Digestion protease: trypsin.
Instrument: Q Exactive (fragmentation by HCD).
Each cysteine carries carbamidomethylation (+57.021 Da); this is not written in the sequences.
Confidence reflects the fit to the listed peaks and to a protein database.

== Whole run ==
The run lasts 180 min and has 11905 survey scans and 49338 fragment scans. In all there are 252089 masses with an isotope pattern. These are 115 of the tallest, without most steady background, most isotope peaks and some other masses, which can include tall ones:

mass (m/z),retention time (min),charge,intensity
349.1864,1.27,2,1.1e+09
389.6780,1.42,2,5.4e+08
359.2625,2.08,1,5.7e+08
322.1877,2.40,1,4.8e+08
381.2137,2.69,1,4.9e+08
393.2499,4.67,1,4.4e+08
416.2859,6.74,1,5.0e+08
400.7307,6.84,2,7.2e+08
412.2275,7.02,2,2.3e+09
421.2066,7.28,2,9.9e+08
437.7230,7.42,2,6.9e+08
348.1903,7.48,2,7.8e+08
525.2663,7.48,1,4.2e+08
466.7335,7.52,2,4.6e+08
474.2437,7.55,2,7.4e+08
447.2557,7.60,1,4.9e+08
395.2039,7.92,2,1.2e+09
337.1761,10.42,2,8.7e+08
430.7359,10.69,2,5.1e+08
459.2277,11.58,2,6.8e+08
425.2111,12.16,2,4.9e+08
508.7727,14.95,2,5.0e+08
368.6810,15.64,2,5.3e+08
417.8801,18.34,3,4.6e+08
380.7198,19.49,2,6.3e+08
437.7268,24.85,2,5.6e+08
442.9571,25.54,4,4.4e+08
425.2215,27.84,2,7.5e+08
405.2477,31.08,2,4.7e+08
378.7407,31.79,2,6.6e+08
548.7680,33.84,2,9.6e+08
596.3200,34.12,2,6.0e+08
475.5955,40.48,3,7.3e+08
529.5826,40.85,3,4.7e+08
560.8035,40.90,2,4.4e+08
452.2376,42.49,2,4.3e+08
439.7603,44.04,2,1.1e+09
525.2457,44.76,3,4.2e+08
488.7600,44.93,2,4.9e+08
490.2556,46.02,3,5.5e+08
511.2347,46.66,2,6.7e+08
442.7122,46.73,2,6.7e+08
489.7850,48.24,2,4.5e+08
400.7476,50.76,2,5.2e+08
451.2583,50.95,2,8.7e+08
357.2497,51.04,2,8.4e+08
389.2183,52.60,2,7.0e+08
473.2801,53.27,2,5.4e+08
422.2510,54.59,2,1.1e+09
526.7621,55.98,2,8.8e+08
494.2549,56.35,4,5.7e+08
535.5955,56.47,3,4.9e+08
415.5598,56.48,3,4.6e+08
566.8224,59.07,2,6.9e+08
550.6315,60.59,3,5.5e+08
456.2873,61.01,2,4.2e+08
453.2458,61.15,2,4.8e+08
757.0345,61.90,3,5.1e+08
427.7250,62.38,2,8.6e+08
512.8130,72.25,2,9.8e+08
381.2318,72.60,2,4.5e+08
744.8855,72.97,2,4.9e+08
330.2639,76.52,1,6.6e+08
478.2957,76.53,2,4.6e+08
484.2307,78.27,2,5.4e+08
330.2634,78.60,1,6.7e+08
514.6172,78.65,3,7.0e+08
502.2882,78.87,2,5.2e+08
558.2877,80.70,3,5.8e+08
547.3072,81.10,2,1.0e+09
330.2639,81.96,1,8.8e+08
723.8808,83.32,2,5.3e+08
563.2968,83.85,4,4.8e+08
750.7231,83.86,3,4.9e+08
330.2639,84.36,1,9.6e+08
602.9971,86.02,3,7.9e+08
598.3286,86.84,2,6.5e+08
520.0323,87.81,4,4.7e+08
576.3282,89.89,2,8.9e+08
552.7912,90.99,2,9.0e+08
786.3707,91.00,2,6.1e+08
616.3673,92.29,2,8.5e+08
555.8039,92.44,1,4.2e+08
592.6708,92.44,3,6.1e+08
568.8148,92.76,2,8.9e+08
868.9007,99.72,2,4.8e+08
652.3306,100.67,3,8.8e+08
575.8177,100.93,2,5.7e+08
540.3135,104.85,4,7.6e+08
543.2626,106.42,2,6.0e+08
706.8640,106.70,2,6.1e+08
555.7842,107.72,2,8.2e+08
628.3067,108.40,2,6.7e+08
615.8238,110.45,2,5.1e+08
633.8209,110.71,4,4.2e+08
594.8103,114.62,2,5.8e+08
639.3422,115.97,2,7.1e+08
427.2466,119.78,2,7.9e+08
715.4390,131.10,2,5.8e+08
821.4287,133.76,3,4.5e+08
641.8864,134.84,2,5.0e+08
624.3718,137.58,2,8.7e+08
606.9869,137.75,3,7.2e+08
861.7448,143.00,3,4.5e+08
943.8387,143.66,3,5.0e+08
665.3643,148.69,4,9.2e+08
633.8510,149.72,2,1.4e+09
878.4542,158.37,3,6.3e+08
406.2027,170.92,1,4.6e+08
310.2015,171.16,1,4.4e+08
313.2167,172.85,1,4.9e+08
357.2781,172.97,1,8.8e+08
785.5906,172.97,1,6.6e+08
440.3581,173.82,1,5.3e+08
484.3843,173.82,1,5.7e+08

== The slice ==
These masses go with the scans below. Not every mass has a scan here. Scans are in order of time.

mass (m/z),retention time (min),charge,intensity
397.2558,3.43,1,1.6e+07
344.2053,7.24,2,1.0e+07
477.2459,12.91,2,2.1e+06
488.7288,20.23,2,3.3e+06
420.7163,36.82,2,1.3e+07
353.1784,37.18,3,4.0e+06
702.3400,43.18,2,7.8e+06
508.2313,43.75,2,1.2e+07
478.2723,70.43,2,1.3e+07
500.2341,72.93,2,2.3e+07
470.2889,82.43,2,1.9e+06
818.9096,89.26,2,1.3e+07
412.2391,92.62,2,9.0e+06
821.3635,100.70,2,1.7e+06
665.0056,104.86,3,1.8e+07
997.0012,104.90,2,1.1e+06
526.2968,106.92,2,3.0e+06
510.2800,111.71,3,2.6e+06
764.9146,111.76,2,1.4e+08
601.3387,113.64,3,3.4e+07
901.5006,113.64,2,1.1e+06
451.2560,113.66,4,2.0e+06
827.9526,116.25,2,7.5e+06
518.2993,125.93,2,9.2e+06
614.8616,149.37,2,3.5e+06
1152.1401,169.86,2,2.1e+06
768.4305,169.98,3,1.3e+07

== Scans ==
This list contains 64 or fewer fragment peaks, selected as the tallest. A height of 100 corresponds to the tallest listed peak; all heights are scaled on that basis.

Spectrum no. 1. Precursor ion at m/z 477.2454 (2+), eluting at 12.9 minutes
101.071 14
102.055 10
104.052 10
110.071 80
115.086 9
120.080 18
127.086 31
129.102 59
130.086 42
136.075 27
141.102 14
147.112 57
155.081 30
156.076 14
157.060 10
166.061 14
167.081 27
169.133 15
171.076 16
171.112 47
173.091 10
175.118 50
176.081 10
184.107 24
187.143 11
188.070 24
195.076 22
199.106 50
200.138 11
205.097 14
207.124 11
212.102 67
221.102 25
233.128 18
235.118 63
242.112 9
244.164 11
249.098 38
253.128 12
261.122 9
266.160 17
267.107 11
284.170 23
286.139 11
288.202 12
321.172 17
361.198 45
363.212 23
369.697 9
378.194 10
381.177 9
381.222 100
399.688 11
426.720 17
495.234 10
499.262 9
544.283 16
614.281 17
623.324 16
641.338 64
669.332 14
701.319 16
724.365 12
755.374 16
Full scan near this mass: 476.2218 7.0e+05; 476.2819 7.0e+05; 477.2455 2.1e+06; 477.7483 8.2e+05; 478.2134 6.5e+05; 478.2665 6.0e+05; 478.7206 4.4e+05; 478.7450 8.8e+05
Proposed sequence: TPNPYPHK
Confidence: secure, 99%
Peak assignments:
110.071  imm H
129.102  y1-H2O
130.086  y1-NH3
136.075  imm Y
147.112  y1
171.112  a2
199.106  b2
266.160  y2-H2O
284.170  y2
321.172  y5^2+
363.212  y3-H2O
378.194  y6^2+
381.222  y3
426.720  y7^2+
495.234  int PYPH
544.283  y4
641.338  y5
755.374  y6

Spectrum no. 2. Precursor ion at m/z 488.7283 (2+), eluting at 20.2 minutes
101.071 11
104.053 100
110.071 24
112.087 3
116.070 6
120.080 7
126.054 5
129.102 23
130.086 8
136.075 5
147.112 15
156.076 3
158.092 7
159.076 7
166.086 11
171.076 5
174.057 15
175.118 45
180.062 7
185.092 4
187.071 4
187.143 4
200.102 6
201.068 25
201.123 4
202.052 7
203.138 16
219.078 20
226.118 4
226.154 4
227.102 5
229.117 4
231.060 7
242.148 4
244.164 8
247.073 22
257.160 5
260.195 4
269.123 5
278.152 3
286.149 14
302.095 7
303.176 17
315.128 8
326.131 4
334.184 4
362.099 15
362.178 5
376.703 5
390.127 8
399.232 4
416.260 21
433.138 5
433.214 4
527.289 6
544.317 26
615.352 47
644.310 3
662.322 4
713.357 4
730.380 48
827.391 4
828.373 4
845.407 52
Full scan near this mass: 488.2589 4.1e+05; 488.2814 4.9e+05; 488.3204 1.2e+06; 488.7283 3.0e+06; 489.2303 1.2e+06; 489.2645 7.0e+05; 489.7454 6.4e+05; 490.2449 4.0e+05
Proposed sequence: MDDAQIQR
Confidence: secure, 99%
Peak assignments:
101.071  imm Q
104.053  imm M
112.087  imm R-NH3
158.092  y1-NH3
159.076  int DA-CO
175.118  y1
187.071  int DA
200.102  int AQ
219.078  a2
231.060  int DD
242.148  int QI
247.073  b2
286.149  y2-NH3
302.095  int DDA
303.176  y2
315.128  int DAQ
362.099  b3
399.232  y3-NH3
416.260  y3
433.138  b4
527.289  y4-NH3
544.317  y4
615.352  y5
713.357  y6-NH3
730.380  y6
827.391  y7-H2O
828.373  y7-NH3
845.407  y7

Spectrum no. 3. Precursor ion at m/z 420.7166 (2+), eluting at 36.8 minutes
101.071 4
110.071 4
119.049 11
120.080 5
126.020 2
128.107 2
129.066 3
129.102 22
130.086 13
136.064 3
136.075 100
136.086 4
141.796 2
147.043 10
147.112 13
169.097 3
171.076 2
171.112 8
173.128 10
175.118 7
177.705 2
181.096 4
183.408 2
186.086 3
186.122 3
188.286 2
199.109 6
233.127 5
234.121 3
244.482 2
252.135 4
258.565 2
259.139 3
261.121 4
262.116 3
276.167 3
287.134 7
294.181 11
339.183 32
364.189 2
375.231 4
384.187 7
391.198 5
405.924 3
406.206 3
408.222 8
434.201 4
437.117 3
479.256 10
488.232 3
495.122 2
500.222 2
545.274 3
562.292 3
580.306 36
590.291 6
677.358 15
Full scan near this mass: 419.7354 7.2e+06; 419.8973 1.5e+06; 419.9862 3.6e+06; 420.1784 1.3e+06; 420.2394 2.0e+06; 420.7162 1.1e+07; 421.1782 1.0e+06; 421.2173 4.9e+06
Proposed sequence: YPTANFK
Confidence: secure, 99%
Peak assignments:
120.080  imm F
129.102  y1-H2O
130.086  y1-NH3
136.075  imm Y
147.112  y1
171.112  int PT-CO
181.096  int PT-H2O
186.086  int AN
199.109  int PT
233.127  a2
234.121  int NF-CO
261.121  b2
262.116  int NF
276.167  y2-H2O
287.134  int TAN
294.181  y2
339.183  y6^2+
384.187  int PTAN
391.198  y3-NH3
408.222  y3
434.201  int TANF
479.256  y4
562.292  y5-H2O
580.306  y5
677.358  y6

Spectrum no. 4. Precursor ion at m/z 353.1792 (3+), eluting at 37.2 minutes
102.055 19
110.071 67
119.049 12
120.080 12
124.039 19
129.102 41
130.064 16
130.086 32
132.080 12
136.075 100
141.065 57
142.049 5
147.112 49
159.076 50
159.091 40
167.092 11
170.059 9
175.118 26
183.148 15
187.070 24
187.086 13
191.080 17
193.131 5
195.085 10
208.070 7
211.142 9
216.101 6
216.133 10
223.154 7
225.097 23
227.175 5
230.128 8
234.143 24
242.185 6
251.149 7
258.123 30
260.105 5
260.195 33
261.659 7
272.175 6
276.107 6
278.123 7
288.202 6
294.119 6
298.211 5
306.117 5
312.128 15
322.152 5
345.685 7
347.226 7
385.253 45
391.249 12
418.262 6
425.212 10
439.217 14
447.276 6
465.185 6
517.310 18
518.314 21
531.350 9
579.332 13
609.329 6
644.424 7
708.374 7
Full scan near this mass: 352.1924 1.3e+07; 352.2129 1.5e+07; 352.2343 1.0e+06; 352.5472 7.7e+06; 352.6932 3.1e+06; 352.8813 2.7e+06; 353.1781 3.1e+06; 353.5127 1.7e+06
Proposed sequence: YWEGHPLR
Confidence: probable, 90%
Peak assignments:
102.055  imm E
110.071  imm H
136.075  imm Y
159.091  imm W
175.118  y1
193.131  y3^2+
261.659  y4^2+
288.202  y2
322.152  a2
345.685  y6-H2O^2+
385.253  y3
439.217  y7-NH3^2+
579.332  y5
708.374  y6

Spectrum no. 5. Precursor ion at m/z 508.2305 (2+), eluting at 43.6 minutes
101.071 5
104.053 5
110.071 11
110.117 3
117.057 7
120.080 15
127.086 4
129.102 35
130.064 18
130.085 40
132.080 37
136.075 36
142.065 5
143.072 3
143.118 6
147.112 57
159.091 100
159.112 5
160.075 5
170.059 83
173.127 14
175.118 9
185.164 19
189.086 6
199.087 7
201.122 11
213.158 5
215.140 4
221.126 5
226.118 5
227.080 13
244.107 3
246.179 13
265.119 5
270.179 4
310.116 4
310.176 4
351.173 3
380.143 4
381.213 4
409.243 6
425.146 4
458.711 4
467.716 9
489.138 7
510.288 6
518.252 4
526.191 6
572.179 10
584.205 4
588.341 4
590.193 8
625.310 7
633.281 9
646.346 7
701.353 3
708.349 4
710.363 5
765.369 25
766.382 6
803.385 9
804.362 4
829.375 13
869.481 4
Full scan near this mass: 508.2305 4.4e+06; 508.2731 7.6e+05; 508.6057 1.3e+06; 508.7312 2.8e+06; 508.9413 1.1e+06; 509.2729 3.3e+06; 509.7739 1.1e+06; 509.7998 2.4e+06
Proposed sequence: WGM(ox)DTYVK
Confidence: secure, 99%
Peak assignments:
104.053  imm M
129.102  y1-H2O
130.085  y1-NH3
136.075  imm Y
147.112  y1
159.091  imm W
244.107  b2
246.179  y2
380.143  int DTY
409.243  y3
510.288  y4
625.310  y5
708.349  y6-CH4SO
765.369  y7-CH4SO
829.375  y7

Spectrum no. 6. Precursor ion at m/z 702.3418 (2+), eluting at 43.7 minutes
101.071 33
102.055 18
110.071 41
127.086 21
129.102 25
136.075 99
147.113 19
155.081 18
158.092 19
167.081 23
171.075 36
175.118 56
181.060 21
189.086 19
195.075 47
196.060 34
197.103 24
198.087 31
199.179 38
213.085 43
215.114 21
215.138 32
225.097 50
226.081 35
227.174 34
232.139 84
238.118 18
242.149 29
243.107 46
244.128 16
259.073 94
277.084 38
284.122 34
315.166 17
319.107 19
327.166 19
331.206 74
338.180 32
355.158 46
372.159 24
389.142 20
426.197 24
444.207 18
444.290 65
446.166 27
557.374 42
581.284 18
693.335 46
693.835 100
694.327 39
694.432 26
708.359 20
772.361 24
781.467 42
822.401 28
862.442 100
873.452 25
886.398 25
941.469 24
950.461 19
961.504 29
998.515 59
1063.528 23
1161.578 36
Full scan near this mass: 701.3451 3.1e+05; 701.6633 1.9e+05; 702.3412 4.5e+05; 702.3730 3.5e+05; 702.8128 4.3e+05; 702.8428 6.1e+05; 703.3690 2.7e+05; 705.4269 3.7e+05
Proposed sequence: QNYGCSHLIVGR
Confidence: secure, 99%
Peak assignments:
101.071  a1
110.071  imm H
136.075  imm Y
158.092  y1-NH3
175.118  y1
199.179  int LI-CO
215.114  a2
225.097  b2-H2O
226.081  b2-NH3
227.174  int LI
232.139  y2
243.107  b2
331.206  y3
338.180  int SHL
389.142  b3-NH3
444.290  y4
446.166  b4-NH3
557.374  y5
693.335  precursor-H2O^2+
693.835  precursor-NH3^2+
694.432  y6
781.467  y7
998.515  y9
1161.578  y10

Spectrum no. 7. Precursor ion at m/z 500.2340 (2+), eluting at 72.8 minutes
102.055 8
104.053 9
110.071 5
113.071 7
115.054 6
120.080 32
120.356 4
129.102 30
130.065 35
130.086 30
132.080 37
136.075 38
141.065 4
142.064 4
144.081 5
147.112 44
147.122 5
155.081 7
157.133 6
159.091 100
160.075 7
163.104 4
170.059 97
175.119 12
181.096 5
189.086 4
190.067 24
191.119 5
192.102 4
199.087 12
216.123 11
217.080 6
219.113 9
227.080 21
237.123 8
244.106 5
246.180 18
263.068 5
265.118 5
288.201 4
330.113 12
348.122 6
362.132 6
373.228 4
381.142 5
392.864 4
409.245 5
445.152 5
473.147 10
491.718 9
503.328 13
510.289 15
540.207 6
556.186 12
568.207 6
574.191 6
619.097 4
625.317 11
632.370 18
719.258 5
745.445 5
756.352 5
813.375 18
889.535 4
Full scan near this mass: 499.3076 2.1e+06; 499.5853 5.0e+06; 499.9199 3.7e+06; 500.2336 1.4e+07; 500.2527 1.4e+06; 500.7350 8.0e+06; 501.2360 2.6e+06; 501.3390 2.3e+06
Against scan 5, the neutral mass is about 15.99 Da lighter. Shared peaks include scan 5's b2, y1, y2, y3, y4 and y5. Moved by the same mass: that scan's y7 to 813.375.
Proposed sequence: WGMDTYVK
Confidence: secure, 99%
Peak assignments:
104.053  imm M
129.102  y1-H2O
130.086  y1-NH3
136.075  imm Y
147.112  y1
159.091  imm W
244.106  b2
246.180  y2
348.122  int MDT
409.245  y3
491.718  precursor-NH3^2+
510.289  y4
625.317  y5
756.352  y6
813.375  y7

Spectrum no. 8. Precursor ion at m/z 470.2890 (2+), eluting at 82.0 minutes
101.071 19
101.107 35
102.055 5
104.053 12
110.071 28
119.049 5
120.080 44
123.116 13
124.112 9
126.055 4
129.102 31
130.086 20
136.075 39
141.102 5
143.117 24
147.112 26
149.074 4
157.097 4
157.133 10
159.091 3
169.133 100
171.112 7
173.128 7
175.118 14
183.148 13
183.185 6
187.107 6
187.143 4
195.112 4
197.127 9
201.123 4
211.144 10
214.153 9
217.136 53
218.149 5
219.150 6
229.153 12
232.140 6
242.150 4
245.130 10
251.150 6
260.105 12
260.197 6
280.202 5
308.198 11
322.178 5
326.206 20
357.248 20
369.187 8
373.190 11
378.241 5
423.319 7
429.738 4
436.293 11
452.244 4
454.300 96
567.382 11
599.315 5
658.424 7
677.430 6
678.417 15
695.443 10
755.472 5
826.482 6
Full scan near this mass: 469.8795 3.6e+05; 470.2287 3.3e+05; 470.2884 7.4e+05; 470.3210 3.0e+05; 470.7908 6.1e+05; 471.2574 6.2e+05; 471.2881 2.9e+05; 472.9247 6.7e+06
Proposed sequence: LMQLPPLK
Confidence: secure, 99%
Peak assignments:
101.071  imm Q
101.107  imm K
104.053  imm M
129.102  y1-H2O
130.086  y1-NH3
147.112  y1
217.136  a2
245.130  b2
260.197  y2
308.198  int LPP
357.248  y3
373.190  b3
436.293  y4-H2O
454.300  y4
567.382  y5
678.417  y6-NH3
695.443  y6
826.482  y7

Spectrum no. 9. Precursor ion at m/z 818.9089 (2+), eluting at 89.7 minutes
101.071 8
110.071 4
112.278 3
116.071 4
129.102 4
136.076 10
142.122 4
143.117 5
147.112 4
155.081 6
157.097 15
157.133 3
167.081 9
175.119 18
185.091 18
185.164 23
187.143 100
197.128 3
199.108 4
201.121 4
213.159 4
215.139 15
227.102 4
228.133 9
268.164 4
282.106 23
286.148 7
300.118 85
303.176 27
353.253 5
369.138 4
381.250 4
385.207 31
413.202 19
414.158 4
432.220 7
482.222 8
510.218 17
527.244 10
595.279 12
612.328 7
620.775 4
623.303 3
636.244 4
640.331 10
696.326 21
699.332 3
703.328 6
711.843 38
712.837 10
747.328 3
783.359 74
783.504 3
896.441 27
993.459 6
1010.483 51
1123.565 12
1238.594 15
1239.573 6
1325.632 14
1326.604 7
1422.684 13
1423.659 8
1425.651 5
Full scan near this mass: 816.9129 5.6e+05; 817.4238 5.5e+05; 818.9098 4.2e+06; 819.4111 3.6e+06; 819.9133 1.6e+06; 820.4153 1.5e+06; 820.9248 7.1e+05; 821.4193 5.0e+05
Proposed sequence: TIPSDINLSTYEQR
Confidence: secure, 99%
Peak assignments:
101.071  imm Q
136.076  imm Y
157.097  int PS-CO
167.081  int PS-H2O
175.119  y1
185.091  int PS
187.143  a2
197.128  b2-H2O
201.121  int LS
215.139  b2
228.133  int IN
282.106  int PSD-H2O
286.148  y2-NH3
300.118  int PSD
303.176  y2
413.202  int IPSD
432.220  y3
527.244  int PSDIN
595.279  y4
640.331  int PSDINL
696.326  y5
703.328  y12-NH3^2+
711.843  y12^2+
783.359  y6
896.441  y7
993.459  y8-NH3
1010.483  y8
1123.565  y9
1238.594  y10
1325.632  y11
1422.684  y12

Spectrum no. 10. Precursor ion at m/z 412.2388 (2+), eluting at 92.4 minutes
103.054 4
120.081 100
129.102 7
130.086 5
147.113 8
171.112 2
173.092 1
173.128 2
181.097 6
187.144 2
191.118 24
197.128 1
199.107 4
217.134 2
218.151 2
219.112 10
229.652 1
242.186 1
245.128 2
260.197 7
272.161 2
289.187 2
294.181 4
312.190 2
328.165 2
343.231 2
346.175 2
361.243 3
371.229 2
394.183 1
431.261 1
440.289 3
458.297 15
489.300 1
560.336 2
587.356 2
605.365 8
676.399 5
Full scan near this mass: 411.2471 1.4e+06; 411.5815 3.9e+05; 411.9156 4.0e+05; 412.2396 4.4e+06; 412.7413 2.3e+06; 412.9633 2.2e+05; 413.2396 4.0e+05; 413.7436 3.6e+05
Proposed sequence: FAIPTFK
Confidence: uncertain, 40%
Peak assignments:
120.081  imm F
129.102  y1-H2O
130.086  y1-NH3
147.113  y1
171.112  int PT-CO
181.097  int PT-H2O
191.118  a2
199.107  int PT
219.112  b2
294.181  y2
312.190  int IPT
328.165  int PTF-H2O
346.175  int PTF
587.356  y5-H2O
605.365  y5
676.399  y6

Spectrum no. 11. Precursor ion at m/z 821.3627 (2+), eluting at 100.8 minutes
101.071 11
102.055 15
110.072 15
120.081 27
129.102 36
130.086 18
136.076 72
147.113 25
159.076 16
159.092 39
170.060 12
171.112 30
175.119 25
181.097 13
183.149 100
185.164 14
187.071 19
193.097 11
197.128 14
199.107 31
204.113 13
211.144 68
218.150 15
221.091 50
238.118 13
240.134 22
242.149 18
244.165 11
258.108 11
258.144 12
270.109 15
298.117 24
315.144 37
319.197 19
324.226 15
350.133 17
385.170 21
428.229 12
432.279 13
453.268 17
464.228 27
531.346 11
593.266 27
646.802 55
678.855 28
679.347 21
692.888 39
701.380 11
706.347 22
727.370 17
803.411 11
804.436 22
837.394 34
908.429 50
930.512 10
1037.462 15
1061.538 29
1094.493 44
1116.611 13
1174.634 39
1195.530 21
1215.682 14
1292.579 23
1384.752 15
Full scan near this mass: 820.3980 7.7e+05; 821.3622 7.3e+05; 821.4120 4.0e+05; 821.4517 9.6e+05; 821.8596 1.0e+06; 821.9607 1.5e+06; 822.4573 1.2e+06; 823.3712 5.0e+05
Proposed sequence: YGEPTGEAMLESAMR
Confidence: secure, 99%
Peak assignments:
102.055  imm E
136.076  imm Y
175.119  y1
193.097  a2
221.091  b2
258.108  int GEA
350.133  b3
385.170  int GEPT
464.228  y4
593.266  y5
646.802  y12^2+
706.347  y6
837.394  y7
908.429  y8
1037.462  y9
1094.493  y10
1195.530  y11

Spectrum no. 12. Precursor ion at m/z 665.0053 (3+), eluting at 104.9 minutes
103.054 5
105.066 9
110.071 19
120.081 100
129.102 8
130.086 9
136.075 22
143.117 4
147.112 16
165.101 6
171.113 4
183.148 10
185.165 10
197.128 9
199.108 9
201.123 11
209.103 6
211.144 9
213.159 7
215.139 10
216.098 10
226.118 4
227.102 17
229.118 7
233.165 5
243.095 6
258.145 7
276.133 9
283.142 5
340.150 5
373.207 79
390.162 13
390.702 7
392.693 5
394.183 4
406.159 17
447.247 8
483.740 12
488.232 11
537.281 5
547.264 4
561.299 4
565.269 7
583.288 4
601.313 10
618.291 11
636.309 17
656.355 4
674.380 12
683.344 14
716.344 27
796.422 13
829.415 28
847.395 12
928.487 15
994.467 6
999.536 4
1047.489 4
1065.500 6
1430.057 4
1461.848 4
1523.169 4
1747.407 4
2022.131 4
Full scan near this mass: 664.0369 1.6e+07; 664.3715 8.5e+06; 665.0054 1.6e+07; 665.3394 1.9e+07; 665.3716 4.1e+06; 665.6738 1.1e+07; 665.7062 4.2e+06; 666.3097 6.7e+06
Proposed sequence: EINAHAPNFAVIDIDPEK
Confidence: secure, 99%
Peak assignments:
110.071  imm H
120.081  imm F
129.102  y1-H2O
130.086  y1-NH3
143.117  int AV-CO
147.112  y1
171.113  int AV
185.165  int VI-CO
199.108  int PE-CO
201.123  int ID-CO
209.103  int AH
213.159  int VI
215.139  a2
227.102  int PE
229.118  int ID
258.145  y2-H2O
283.142  b5^2+
340.150  b3-NH3
373.207  y3
394.183  int NAHA
488.232  y4
547.264  b5-H2O
565.269  b5
601.313  y5
618.291  b6-H2O
636.309  b6
716.344  y6
829.415  y7
847.395  b8
928.487  y8
994.467  b9
999.536  y9
1047.489  b10-H2O
1065.500  b10

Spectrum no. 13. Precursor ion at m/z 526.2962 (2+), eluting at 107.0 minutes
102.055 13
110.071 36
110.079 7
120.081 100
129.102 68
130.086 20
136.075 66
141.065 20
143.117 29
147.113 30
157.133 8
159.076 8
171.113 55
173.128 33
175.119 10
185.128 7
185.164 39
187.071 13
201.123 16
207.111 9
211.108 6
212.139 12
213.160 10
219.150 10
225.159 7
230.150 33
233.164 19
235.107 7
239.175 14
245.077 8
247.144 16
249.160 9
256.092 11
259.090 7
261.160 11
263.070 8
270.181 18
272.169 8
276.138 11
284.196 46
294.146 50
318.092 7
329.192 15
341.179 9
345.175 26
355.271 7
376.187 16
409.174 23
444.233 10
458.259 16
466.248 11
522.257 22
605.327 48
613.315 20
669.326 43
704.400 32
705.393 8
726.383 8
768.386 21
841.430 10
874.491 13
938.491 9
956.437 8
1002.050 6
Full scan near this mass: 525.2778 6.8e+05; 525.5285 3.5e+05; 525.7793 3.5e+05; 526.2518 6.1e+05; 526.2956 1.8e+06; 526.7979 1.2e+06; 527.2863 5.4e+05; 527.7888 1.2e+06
Proposed sequence: LGLVFLDM(ox)K
Confidence: secure, 99%
Peak assignments:
120.081  imm F
129.102  y1-H2O
130.086  y1-NH3
143.117  a2
147.113  y1
171.113  b2
230.150  y2-CH4SO
270.181  int GLV
276.138  y2-H2O
284.196  b3
294.146  y2
345.175  y3-CH4SO
376.187  y6-NH3^2+
409.174  y3
458.259  y4-CH4SO
522.257  y4
605.327  y5-CH4SO
669.326  y5
704.400  y6-CH4SO
768.386  y6
938.491  y8

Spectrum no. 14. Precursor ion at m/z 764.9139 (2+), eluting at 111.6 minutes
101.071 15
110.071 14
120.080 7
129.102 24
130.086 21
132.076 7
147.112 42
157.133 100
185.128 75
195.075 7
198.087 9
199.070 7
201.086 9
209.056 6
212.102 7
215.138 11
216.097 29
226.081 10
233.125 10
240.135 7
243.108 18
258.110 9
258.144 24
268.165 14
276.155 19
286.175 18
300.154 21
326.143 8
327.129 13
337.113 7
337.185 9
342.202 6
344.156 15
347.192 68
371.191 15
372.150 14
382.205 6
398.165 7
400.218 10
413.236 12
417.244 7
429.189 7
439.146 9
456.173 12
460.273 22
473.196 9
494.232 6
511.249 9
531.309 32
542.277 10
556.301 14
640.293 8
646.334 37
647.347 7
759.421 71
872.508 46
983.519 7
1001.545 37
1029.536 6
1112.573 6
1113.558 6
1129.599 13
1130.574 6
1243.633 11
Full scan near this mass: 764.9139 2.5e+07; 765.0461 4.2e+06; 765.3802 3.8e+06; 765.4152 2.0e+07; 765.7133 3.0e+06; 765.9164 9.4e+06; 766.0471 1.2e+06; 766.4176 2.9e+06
Proposed sequence: ALTNQEILDAIAEK
Confidence: secure, 99%
Peak assignments:
101.071  imm Q
129.102  y1-H2O
130.086  y1-NH3
147.112  y1
157.133  a2
185.128  b2
198.087  int TN-H2O
201.086  int AE
215.138  int LT
216.097  int TN
243.108  int NQ
258.110  int QE
258.144  y2-H2O
268.165  b3-H2O
276.155  y2
286.175  b3
300.154  int LDA
326.143  int TNQ-H2O
342.202  int ILD
344.156  int TNQ
347.192  y3
371.191  int QEI
372.150  int NQE
382.205  b4-H2O
400.218  b4
413.236  int ILDA
460.273  y4
473.196  int TNQE
511.249  b5-NH3
531.309  y5
556.301  y10-H2O^2+
640.293  b6-NH3
646.334  y6
759.421  y7
872.508  y8
1001.545  y9
1112.573  y10-NH3
1129.599  y10
1243.633  y11

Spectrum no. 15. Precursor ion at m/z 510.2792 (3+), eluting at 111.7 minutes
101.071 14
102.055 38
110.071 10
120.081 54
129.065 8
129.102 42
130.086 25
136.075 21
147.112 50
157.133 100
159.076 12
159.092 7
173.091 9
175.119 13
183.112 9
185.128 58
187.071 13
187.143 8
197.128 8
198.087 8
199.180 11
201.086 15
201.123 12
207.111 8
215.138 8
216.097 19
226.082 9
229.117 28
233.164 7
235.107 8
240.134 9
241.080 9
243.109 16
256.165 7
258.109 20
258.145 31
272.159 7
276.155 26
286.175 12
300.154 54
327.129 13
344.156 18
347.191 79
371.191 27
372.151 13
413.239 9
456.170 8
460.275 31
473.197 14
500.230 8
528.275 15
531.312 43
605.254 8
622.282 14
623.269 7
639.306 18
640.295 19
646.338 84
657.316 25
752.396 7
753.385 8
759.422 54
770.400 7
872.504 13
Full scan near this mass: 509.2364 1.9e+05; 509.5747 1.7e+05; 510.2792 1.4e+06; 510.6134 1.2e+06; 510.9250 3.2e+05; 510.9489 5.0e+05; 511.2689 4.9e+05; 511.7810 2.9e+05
Same neutral mass as scan 14, at another charge and at about the same time. The peaks in common include that scan's y1, y2, y3, y4, y5, y6, y7 and y8.
Proposed sequence: ALTNQEILDAIAEK
Confidence: secure, 99%
Peak assignments:
101.071  imm Q
102.055  imm E
129.102  y1-H2O
130.086  y1-NH3
147.112  y1
157.133  a2
159.076  int DA-CO
173.091  int AE-CO
185.128  b2
187.071  int DA
187.143  int LT-CO
197.128  int LT-H2O
198.087  int TN-H2O
201.086  int AE
201.123  int LD-CO
215.138  int LT
216.097  int TN
229.117  int LD
243.109  int NQ
256.165  int AIA
258.109  int QE
258.145  y2-H2O
276.155  y2
286.175  b3
300.154  int LDA
344.156  int TNQ
347.191  y3
371.191  int QEI
372.151  int NQE
413.239  int ILDA
460.275  y4
473.197  int TNQE
528.275  b5
531.312  y5
639.306  b6-H2O
640.295  b6-NH3
646.338  y6
657.316  b6
752.396  b7-H2O
759.422  y7
770.400  b7
872.504  y8

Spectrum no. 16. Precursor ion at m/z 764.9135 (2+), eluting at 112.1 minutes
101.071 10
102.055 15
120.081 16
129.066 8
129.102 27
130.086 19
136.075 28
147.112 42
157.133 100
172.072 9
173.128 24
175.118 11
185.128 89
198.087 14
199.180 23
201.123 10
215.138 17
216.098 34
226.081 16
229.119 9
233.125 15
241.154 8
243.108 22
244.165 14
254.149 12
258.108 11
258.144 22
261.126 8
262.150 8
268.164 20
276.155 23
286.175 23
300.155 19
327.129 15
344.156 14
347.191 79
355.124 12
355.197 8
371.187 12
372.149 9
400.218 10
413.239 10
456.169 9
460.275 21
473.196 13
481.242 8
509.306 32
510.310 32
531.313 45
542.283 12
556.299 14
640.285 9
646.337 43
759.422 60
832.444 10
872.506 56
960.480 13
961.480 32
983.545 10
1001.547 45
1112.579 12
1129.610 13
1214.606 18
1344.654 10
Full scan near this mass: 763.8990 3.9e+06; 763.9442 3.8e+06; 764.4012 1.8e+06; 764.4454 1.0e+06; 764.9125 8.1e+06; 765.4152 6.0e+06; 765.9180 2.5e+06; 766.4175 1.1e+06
The same precursor as scan 14. Shared peaks include scan 14's y3, y4, y5, y6, y7, y8, y9 and y10.
Proposed sequence: ALTNQEILDAIAEK
Confidence: secure, 99%
Peak assignments:
101.071  imm Q
102.055  imm E
129.102  y1-H2O
130.086  y1-NH3
147.112  y1
157.133  a2
185.128  b2
198.087  int TN-H2O
201.123  int LD-CO
215.138  int LT
216.098  int TN
229.119  int LD
243.108  int NQ
258.108  int QE
258.144  y2-H2O
268.164  b3-H2O
276.155  y2
286.175  b3
300.155  int LDA
344.156  int TNQ
347.191  y3
372.149  int NQE
400.218  b4
413.239  int ILDA
460.275  y4
473.196  int TNQE
531.313  y5
556.299  y10-H2O^2+
640.285  b6-NH3
646.337  y6
759.422  y7
872.506  y8
983.545  y9-H2O
1001.547  y9
1112.579  y10-NH3
1129.610  y10

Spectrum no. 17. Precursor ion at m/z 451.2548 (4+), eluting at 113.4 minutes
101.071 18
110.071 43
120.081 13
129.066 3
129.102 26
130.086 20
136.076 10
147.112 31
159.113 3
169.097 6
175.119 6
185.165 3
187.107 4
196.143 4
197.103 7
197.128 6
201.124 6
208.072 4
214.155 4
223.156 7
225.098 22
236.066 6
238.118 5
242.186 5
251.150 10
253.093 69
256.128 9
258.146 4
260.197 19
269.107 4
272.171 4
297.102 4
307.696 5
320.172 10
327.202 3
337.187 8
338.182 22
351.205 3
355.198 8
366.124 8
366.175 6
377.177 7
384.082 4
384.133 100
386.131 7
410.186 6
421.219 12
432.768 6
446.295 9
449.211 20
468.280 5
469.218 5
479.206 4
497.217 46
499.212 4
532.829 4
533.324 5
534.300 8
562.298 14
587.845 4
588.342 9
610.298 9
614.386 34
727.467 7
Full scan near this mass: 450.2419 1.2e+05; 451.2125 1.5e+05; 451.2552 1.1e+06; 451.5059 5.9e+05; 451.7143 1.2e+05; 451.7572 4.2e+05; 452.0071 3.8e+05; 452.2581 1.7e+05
Proposed sequence: DHMLLQLSHLPASVLK
Confidence: secure, 99%
Peak assignments:
101.071  imm Q
110.071  imm H
129.102  y1-H2O
130.086  y1-NH3
147.112  y1
159.113  int SV-CO
169.097  int PA
187.107  int SV
201.124  int LS
223.156  int HL-CO
225.098  a2
238.118  int PAS-H2O
242.186  y2-H2O
251.150  int HL
253.093  b2
256.128  int PAS
258.146  int ASV
260.197  y2
269.107  int HM
307.696  y6^2+
320.172  int LSH-H2O
338.182  int LSH
355.198  int PASV
366.124  b3-H2O
384.133  b3
432.768  y8^2+
446.295  y4
468.280  int PASVL
479.206  b4-H2O
497.217  b4
532.829  y10^2+
587.845  y11-H2O^2+
588.342  y11-NH3^2+
610.298  b5
614.386  y6
727.467  y7

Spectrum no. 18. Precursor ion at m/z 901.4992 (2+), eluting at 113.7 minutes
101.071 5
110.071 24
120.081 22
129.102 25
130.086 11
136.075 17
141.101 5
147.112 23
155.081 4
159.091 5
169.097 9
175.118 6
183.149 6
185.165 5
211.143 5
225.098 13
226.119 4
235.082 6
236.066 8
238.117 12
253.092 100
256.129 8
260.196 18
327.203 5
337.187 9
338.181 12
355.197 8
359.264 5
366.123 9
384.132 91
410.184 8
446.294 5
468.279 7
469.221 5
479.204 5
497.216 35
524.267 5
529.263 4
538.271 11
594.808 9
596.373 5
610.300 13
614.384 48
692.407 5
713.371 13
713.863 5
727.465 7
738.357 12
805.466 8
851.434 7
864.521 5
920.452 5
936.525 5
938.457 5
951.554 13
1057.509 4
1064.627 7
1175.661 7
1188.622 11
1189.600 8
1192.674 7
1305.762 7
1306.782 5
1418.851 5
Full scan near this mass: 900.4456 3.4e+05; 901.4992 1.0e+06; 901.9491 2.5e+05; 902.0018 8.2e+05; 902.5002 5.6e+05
Same neutral mass as scan 17, at another charge and at about the same time. Recurring here: scan 17's b3, b4, b5, y1, y2, y4, y6 and y7.
Proposed sequence: DHMLLQLSHLPASVLK
Confidence: secure, 99%
Peak assignments:
101.071  imm Q
110.071  imm H
129.102  y1-H2O
130.086  y1-NH3
141.101  int PA-CO
147.112  y1
169.097  int PA
183.149  int LP-CO
211.143  int LP
225.098  a2
235.082  b2-H2O
238.117  int PAS-H2O
253.092  b2
256.129  int PAS
260.196  y2
338.181  int LSH
355.197  int PASV
359.264  y3
366.123  b3-H2O
384.132  b3
446.294  y4
468.279  int PASVL
469.221  a4
479.204  b4-H2O
497.216  b4
529.263  b9-H2O^2+
538.271  b9^2+
594.808  b10^2+
596.373  y6-H2O
610.300  b5
614.384  y6
713.371  b13-H2O^2+
713.863  b13-NH3^2+
727.465  y7
738.357  b6
851.434  b7
864.521  y8
920.452  b8-H2O
951.554  y9
1057.509  b9-H2O
1064.627  y10
1175.661  y11-NH3
1188.622  b10
1418.851  y13

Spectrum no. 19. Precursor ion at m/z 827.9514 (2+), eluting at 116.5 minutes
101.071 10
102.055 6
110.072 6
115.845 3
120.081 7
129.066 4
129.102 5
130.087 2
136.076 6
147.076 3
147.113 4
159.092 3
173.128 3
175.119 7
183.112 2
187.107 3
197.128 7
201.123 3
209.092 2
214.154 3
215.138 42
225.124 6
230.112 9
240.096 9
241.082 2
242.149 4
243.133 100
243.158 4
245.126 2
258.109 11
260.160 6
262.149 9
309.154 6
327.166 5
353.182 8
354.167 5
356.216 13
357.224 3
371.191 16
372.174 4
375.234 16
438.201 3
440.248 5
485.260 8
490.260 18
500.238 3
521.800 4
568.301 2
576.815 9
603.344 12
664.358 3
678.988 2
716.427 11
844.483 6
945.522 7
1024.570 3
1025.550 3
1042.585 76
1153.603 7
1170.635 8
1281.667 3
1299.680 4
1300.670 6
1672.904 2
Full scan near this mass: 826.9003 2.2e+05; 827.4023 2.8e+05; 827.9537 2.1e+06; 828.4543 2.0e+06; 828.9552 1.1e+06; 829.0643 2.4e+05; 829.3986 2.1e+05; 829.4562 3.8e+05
Proposed sequence: LEIEQPTQLIDISR
Confidence: secure, 99%
Peak assignments:
101.071  imm Q
102.055  imm E
173.128  int IS-CO
175.119  y1
183.112  int IS-H2O
201.123  int IS
214.154  int QL-CO
215.138  a2
225.124  b2-H2O
230.112  int TQ
240.096  int EQ-H2O
242.149  int QL
243.133  b2
245.126  y2-NH3
258.109  int EQ
262.149  y2
309.154  int QPT-H2O
327.166  int QPT
353.182  int IEQ-H2O
354.167  int EIE-H2O
356.216  b3
357.224  y3-H2O
371.191  int IEQ
372.174  int EIE
375.234  y3
440.248  int PTQL
485.260  b4
490.260  y4
521.800  y9^2+
576.815  y10-H2O^2+
603.344  y5
716.427  y6
844.483  y7
945.522  y8
1024.570  y9-H2O
1025.550  y9-NH3
1042.585  y9
1153.603  y10-NH3
1170.635  y10
1281.667  y11-H2O
1299.680  y11

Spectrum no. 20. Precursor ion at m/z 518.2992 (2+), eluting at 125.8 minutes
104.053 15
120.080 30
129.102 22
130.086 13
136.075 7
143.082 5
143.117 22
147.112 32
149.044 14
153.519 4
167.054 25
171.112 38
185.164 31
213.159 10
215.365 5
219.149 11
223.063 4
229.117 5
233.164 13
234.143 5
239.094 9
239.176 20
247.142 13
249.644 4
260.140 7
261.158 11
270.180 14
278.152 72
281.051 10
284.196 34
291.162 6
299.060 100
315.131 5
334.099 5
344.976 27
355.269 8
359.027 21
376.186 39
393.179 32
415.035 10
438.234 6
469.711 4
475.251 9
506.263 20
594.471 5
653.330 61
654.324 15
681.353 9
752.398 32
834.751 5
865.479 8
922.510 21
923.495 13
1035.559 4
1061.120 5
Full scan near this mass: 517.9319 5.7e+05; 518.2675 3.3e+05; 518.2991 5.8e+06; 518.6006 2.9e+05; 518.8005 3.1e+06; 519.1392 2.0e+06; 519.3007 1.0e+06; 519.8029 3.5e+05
Compared with scan 13, this peptide measures about 15.99 Da lighter. The peaks in common include scan 13's b2, b3 and y1. Shifted by that mass: that scan's y2 to 278.152, y3 to 393.179, y4 to 506.263, y5 to 653.330, y6 to 752.398.
Proposed sequence: LGLVFLDMK
Confidence: secure, 99%
Peak assignments:
104.053  imm M
120.080  imm F
129.102  y1-H2O
130.086  y1-NH3
143.117  a2
147.112  y1
171.112  b2
185.164  int LV-CO
213.159  int LV
219.149  int VF-CO
229.117  int LD
233.164  int FL-CO
247.142  int VF
260.140  y2-H2O
261.158  int FL
270.180  int GLV
278.152  y2
284.196  b3
376.186  int FLD
393.179  y3
475.251  int VFLD
506.263  y4
653.330  y5
752.398  y6
865.479  y7
922.510  y8

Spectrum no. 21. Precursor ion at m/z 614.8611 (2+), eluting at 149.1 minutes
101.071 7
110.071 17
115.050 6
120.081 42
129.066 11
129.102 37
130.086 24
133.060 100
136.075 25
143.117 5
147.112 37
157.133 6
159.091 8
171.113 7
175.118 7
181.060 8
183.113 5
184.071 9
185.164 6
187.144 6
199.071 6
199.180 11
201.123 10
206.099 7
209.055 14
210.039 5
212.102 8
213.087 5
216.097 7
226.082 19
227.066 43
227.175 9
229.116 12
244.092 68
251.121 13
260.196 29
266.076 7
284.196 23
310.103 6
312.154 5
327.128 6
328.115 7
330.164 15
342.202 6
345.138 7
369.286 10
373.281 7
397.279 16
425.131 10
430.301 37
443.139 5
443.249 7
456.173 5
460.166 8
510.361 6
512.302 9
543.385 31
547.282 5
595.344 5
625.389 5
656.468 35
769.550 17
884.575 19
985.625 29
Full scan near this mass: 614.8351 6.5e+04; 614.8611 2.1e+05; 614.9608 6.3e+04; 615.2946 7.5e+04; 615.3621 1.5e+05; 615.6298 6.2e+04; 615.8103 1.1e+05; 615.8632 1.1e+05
Proposed sequence: DQTDIILGLLK
Confidence: secure, 99%
Peak assignments:
101.071  imm Q
129.102  y1-H2O
130.086  y1-NH3
143.117  int LG-CO
147.112  y1
171.113  int LG
199.180  int II-CO
201.123  int DI-CO
216.097  a2
226.082  b2-H2O
227.066  b2-NH3
227.175  int II
229.116  int DI
244.092  b2
260.196  y2
284.196  int ILG
312.154  int TDI-H2O
327.128  b3-H2O
328.115  b3-NH3
330.164  int TDI
342.202  int DII
345.138  b3
373.281  y3
397.279  int IILG
430.301  y4
443.139  b4-NH3
443.249  int TDII
460.166  b4
543.385  y5
656.468  y6
769.550  y7
884.575  y8
985.625  y9

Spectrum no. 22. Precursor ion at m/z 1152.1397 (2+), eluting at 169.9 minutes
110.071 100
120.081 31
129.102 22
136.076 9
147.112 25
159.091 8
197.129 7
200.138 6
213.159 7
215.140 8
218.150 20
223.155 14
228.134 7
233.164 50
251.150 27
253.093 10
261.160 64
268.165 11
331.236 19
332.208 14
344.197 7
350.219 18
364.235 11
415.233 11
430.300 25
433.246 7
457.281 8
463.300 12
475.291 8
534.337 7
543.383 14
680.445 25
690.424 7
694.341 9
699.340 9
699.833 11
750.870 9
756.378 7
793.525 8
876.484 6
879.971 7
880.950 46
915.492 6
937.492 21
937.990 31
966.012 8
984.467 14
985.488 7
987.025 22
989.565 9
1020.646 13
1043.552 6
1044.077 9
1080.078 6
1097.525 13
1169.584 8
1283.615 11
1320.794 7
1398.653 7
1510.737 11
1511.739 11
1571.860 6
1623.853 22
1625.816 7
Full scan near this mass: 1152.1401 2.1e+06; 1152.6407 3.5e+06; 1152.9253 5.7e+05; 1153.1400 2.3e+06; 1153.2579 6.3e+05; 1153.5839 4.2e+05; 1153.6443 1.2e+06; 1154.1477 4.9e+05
Proposed sequence: IFITAGEHDLADNIIHLVLAK
Confidence: secure, 99%
Peak assignments:
110.071  imm H
120.081  imm F
129.102  y1-H2O
147.112  y1
197.129  int IT-H2O
200.138  y2-H2O
213.159  int LV
215.140  int IT
218.150  y2
223.155  int IH-CO
228.134  int NI
233.164  a2
251.150  int IH
253.093  int HD
261.160  b2
331.236  y3
350.219  int HLV
364.235  int IIH
430.300  y4
433.246  int FITA
457.281  b4-H2O
463.300  int IHLV
475.291  b4
543.383  y5
680.445  y6
699.340  b13^2+
793.525  y7
880.950  b16^2+
937.492  b17^2+
937.990  b17^2+ M+1
984.467  b9
987.025  b18^2+
1020.646  y9
1043.552  b19^2+
1283.615  b12
1510.737  b14
1511.739  b14 M+1
1571.860  y14
1623.853  b15

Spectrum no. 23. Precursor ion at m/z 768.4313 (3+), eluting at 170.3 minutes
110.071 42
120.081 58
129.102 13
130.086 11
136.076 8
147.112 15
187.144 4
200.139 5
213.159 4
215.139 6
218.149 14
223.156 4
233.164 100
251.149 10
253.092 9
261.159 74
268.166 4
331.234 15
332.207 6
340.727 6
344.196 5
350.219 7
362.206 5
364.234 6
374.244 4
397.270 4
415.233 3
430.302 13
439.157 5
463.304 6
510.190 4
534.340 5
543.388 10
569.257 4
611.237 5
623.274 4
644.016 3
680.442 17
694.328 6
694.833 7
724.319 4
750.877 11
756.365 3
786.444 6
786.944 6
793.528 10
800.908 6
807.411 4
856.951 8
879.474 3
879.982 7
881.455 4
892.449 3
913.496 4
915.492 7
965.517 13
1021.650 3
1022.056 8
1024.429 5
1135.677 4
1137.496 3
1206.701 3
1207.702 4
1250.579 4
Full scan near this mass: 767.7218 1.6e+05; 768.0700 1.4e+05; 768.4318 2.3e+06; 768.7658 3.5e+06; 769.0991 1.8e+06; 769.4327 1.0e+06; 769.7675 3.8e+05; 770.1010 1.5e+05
Same neutral mass as scan 22, in a different charge state and at about the same time. Shared peaks include that scan's b2, y1, y2, y3, y4, y5, y6 and y7.
Proposed sequence: IFITAGEHDLADNIIHLVLAK
Confidence: secure, 99%
Peak assignments:
110.071  imm H
120.081  imm F
129.102  y1-H2O
130.086  y1-NH3
147.112  y1
187.144  int IT-CO
200.139  y2-H2O
213.159  int LV
215.139  int IT
218.149  y2
223.156  int IH-CO
233.164  a2
251.149  int IH
253.092  int HD
261.159  b2
331.234  y3
332.207  y6-NH3^2+
340.727  y6^2+
344.196  int FIT-H2O
350.219  int HLV
362.206  int FIT
364.234  int IIH
374.244  b3
397.270  y7^2+
430.302  y4
439.157  int GEHD
463.304  int IHLV
543.388  y5
644.016  y18^3+
680.442  y6
786.444  y14^2+
786.944  y14^2+ M+1
793.528  y7
879.474  y16^2+
879.982  y16^2+ M+1
965.517  y18^2+
1022.056  y19^2+
1135.677  y10
1206.701  y11
1207.702  y11 M+1

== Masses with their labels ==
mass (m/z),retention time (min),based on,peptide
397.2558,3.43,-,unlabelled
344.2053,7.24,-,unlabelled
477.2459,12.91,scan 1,TPNPYPHK
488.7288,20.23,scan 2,MDDAQIQR
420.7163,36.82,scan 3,YPTANFK
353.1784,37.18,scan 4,YWEGHPLR
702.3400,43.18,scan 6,QNYGCSHLIVGR
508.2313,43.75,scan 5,WGM(ox)DTYVK
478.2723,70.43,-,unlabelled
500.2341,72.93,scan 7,WGMDTYVK
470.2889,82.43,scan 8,LMQLPPLK
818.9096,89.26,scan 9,TIPSDINLSTYEQR
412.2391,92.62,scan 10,FAIPTFK (only a guess)
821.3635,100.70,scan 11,YGEPTGEAMLESAMR
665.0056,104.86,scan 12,EINAHAPNFAVIDIDPEK
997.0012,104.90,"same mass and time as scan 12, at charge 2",EINAHAPNFAVIDIDPEK
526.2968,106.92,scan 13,LGLVFLDM(ox)K
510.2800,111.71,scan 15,ALTNQEILDAIAEK
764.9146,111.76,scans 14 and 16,ALTNQEILDAIAEK
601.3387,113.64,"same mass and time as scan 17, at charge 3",DHMLLQLSHLPASVLK
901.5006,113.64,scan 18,DHMLLQLSHLPASVLK
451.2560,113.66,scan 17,DHMLLQLSHLPASVLK
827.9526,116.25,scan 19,LEIEQPTQLIDISR
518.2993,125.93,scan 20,LGLVFLDMK
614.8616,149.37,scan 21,DQTDIILGLLK
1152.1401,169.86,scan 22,IFITAGEHDLADNIIHLVLAK
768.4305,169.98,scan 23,IFITAGEHDLADNIIHLVLAK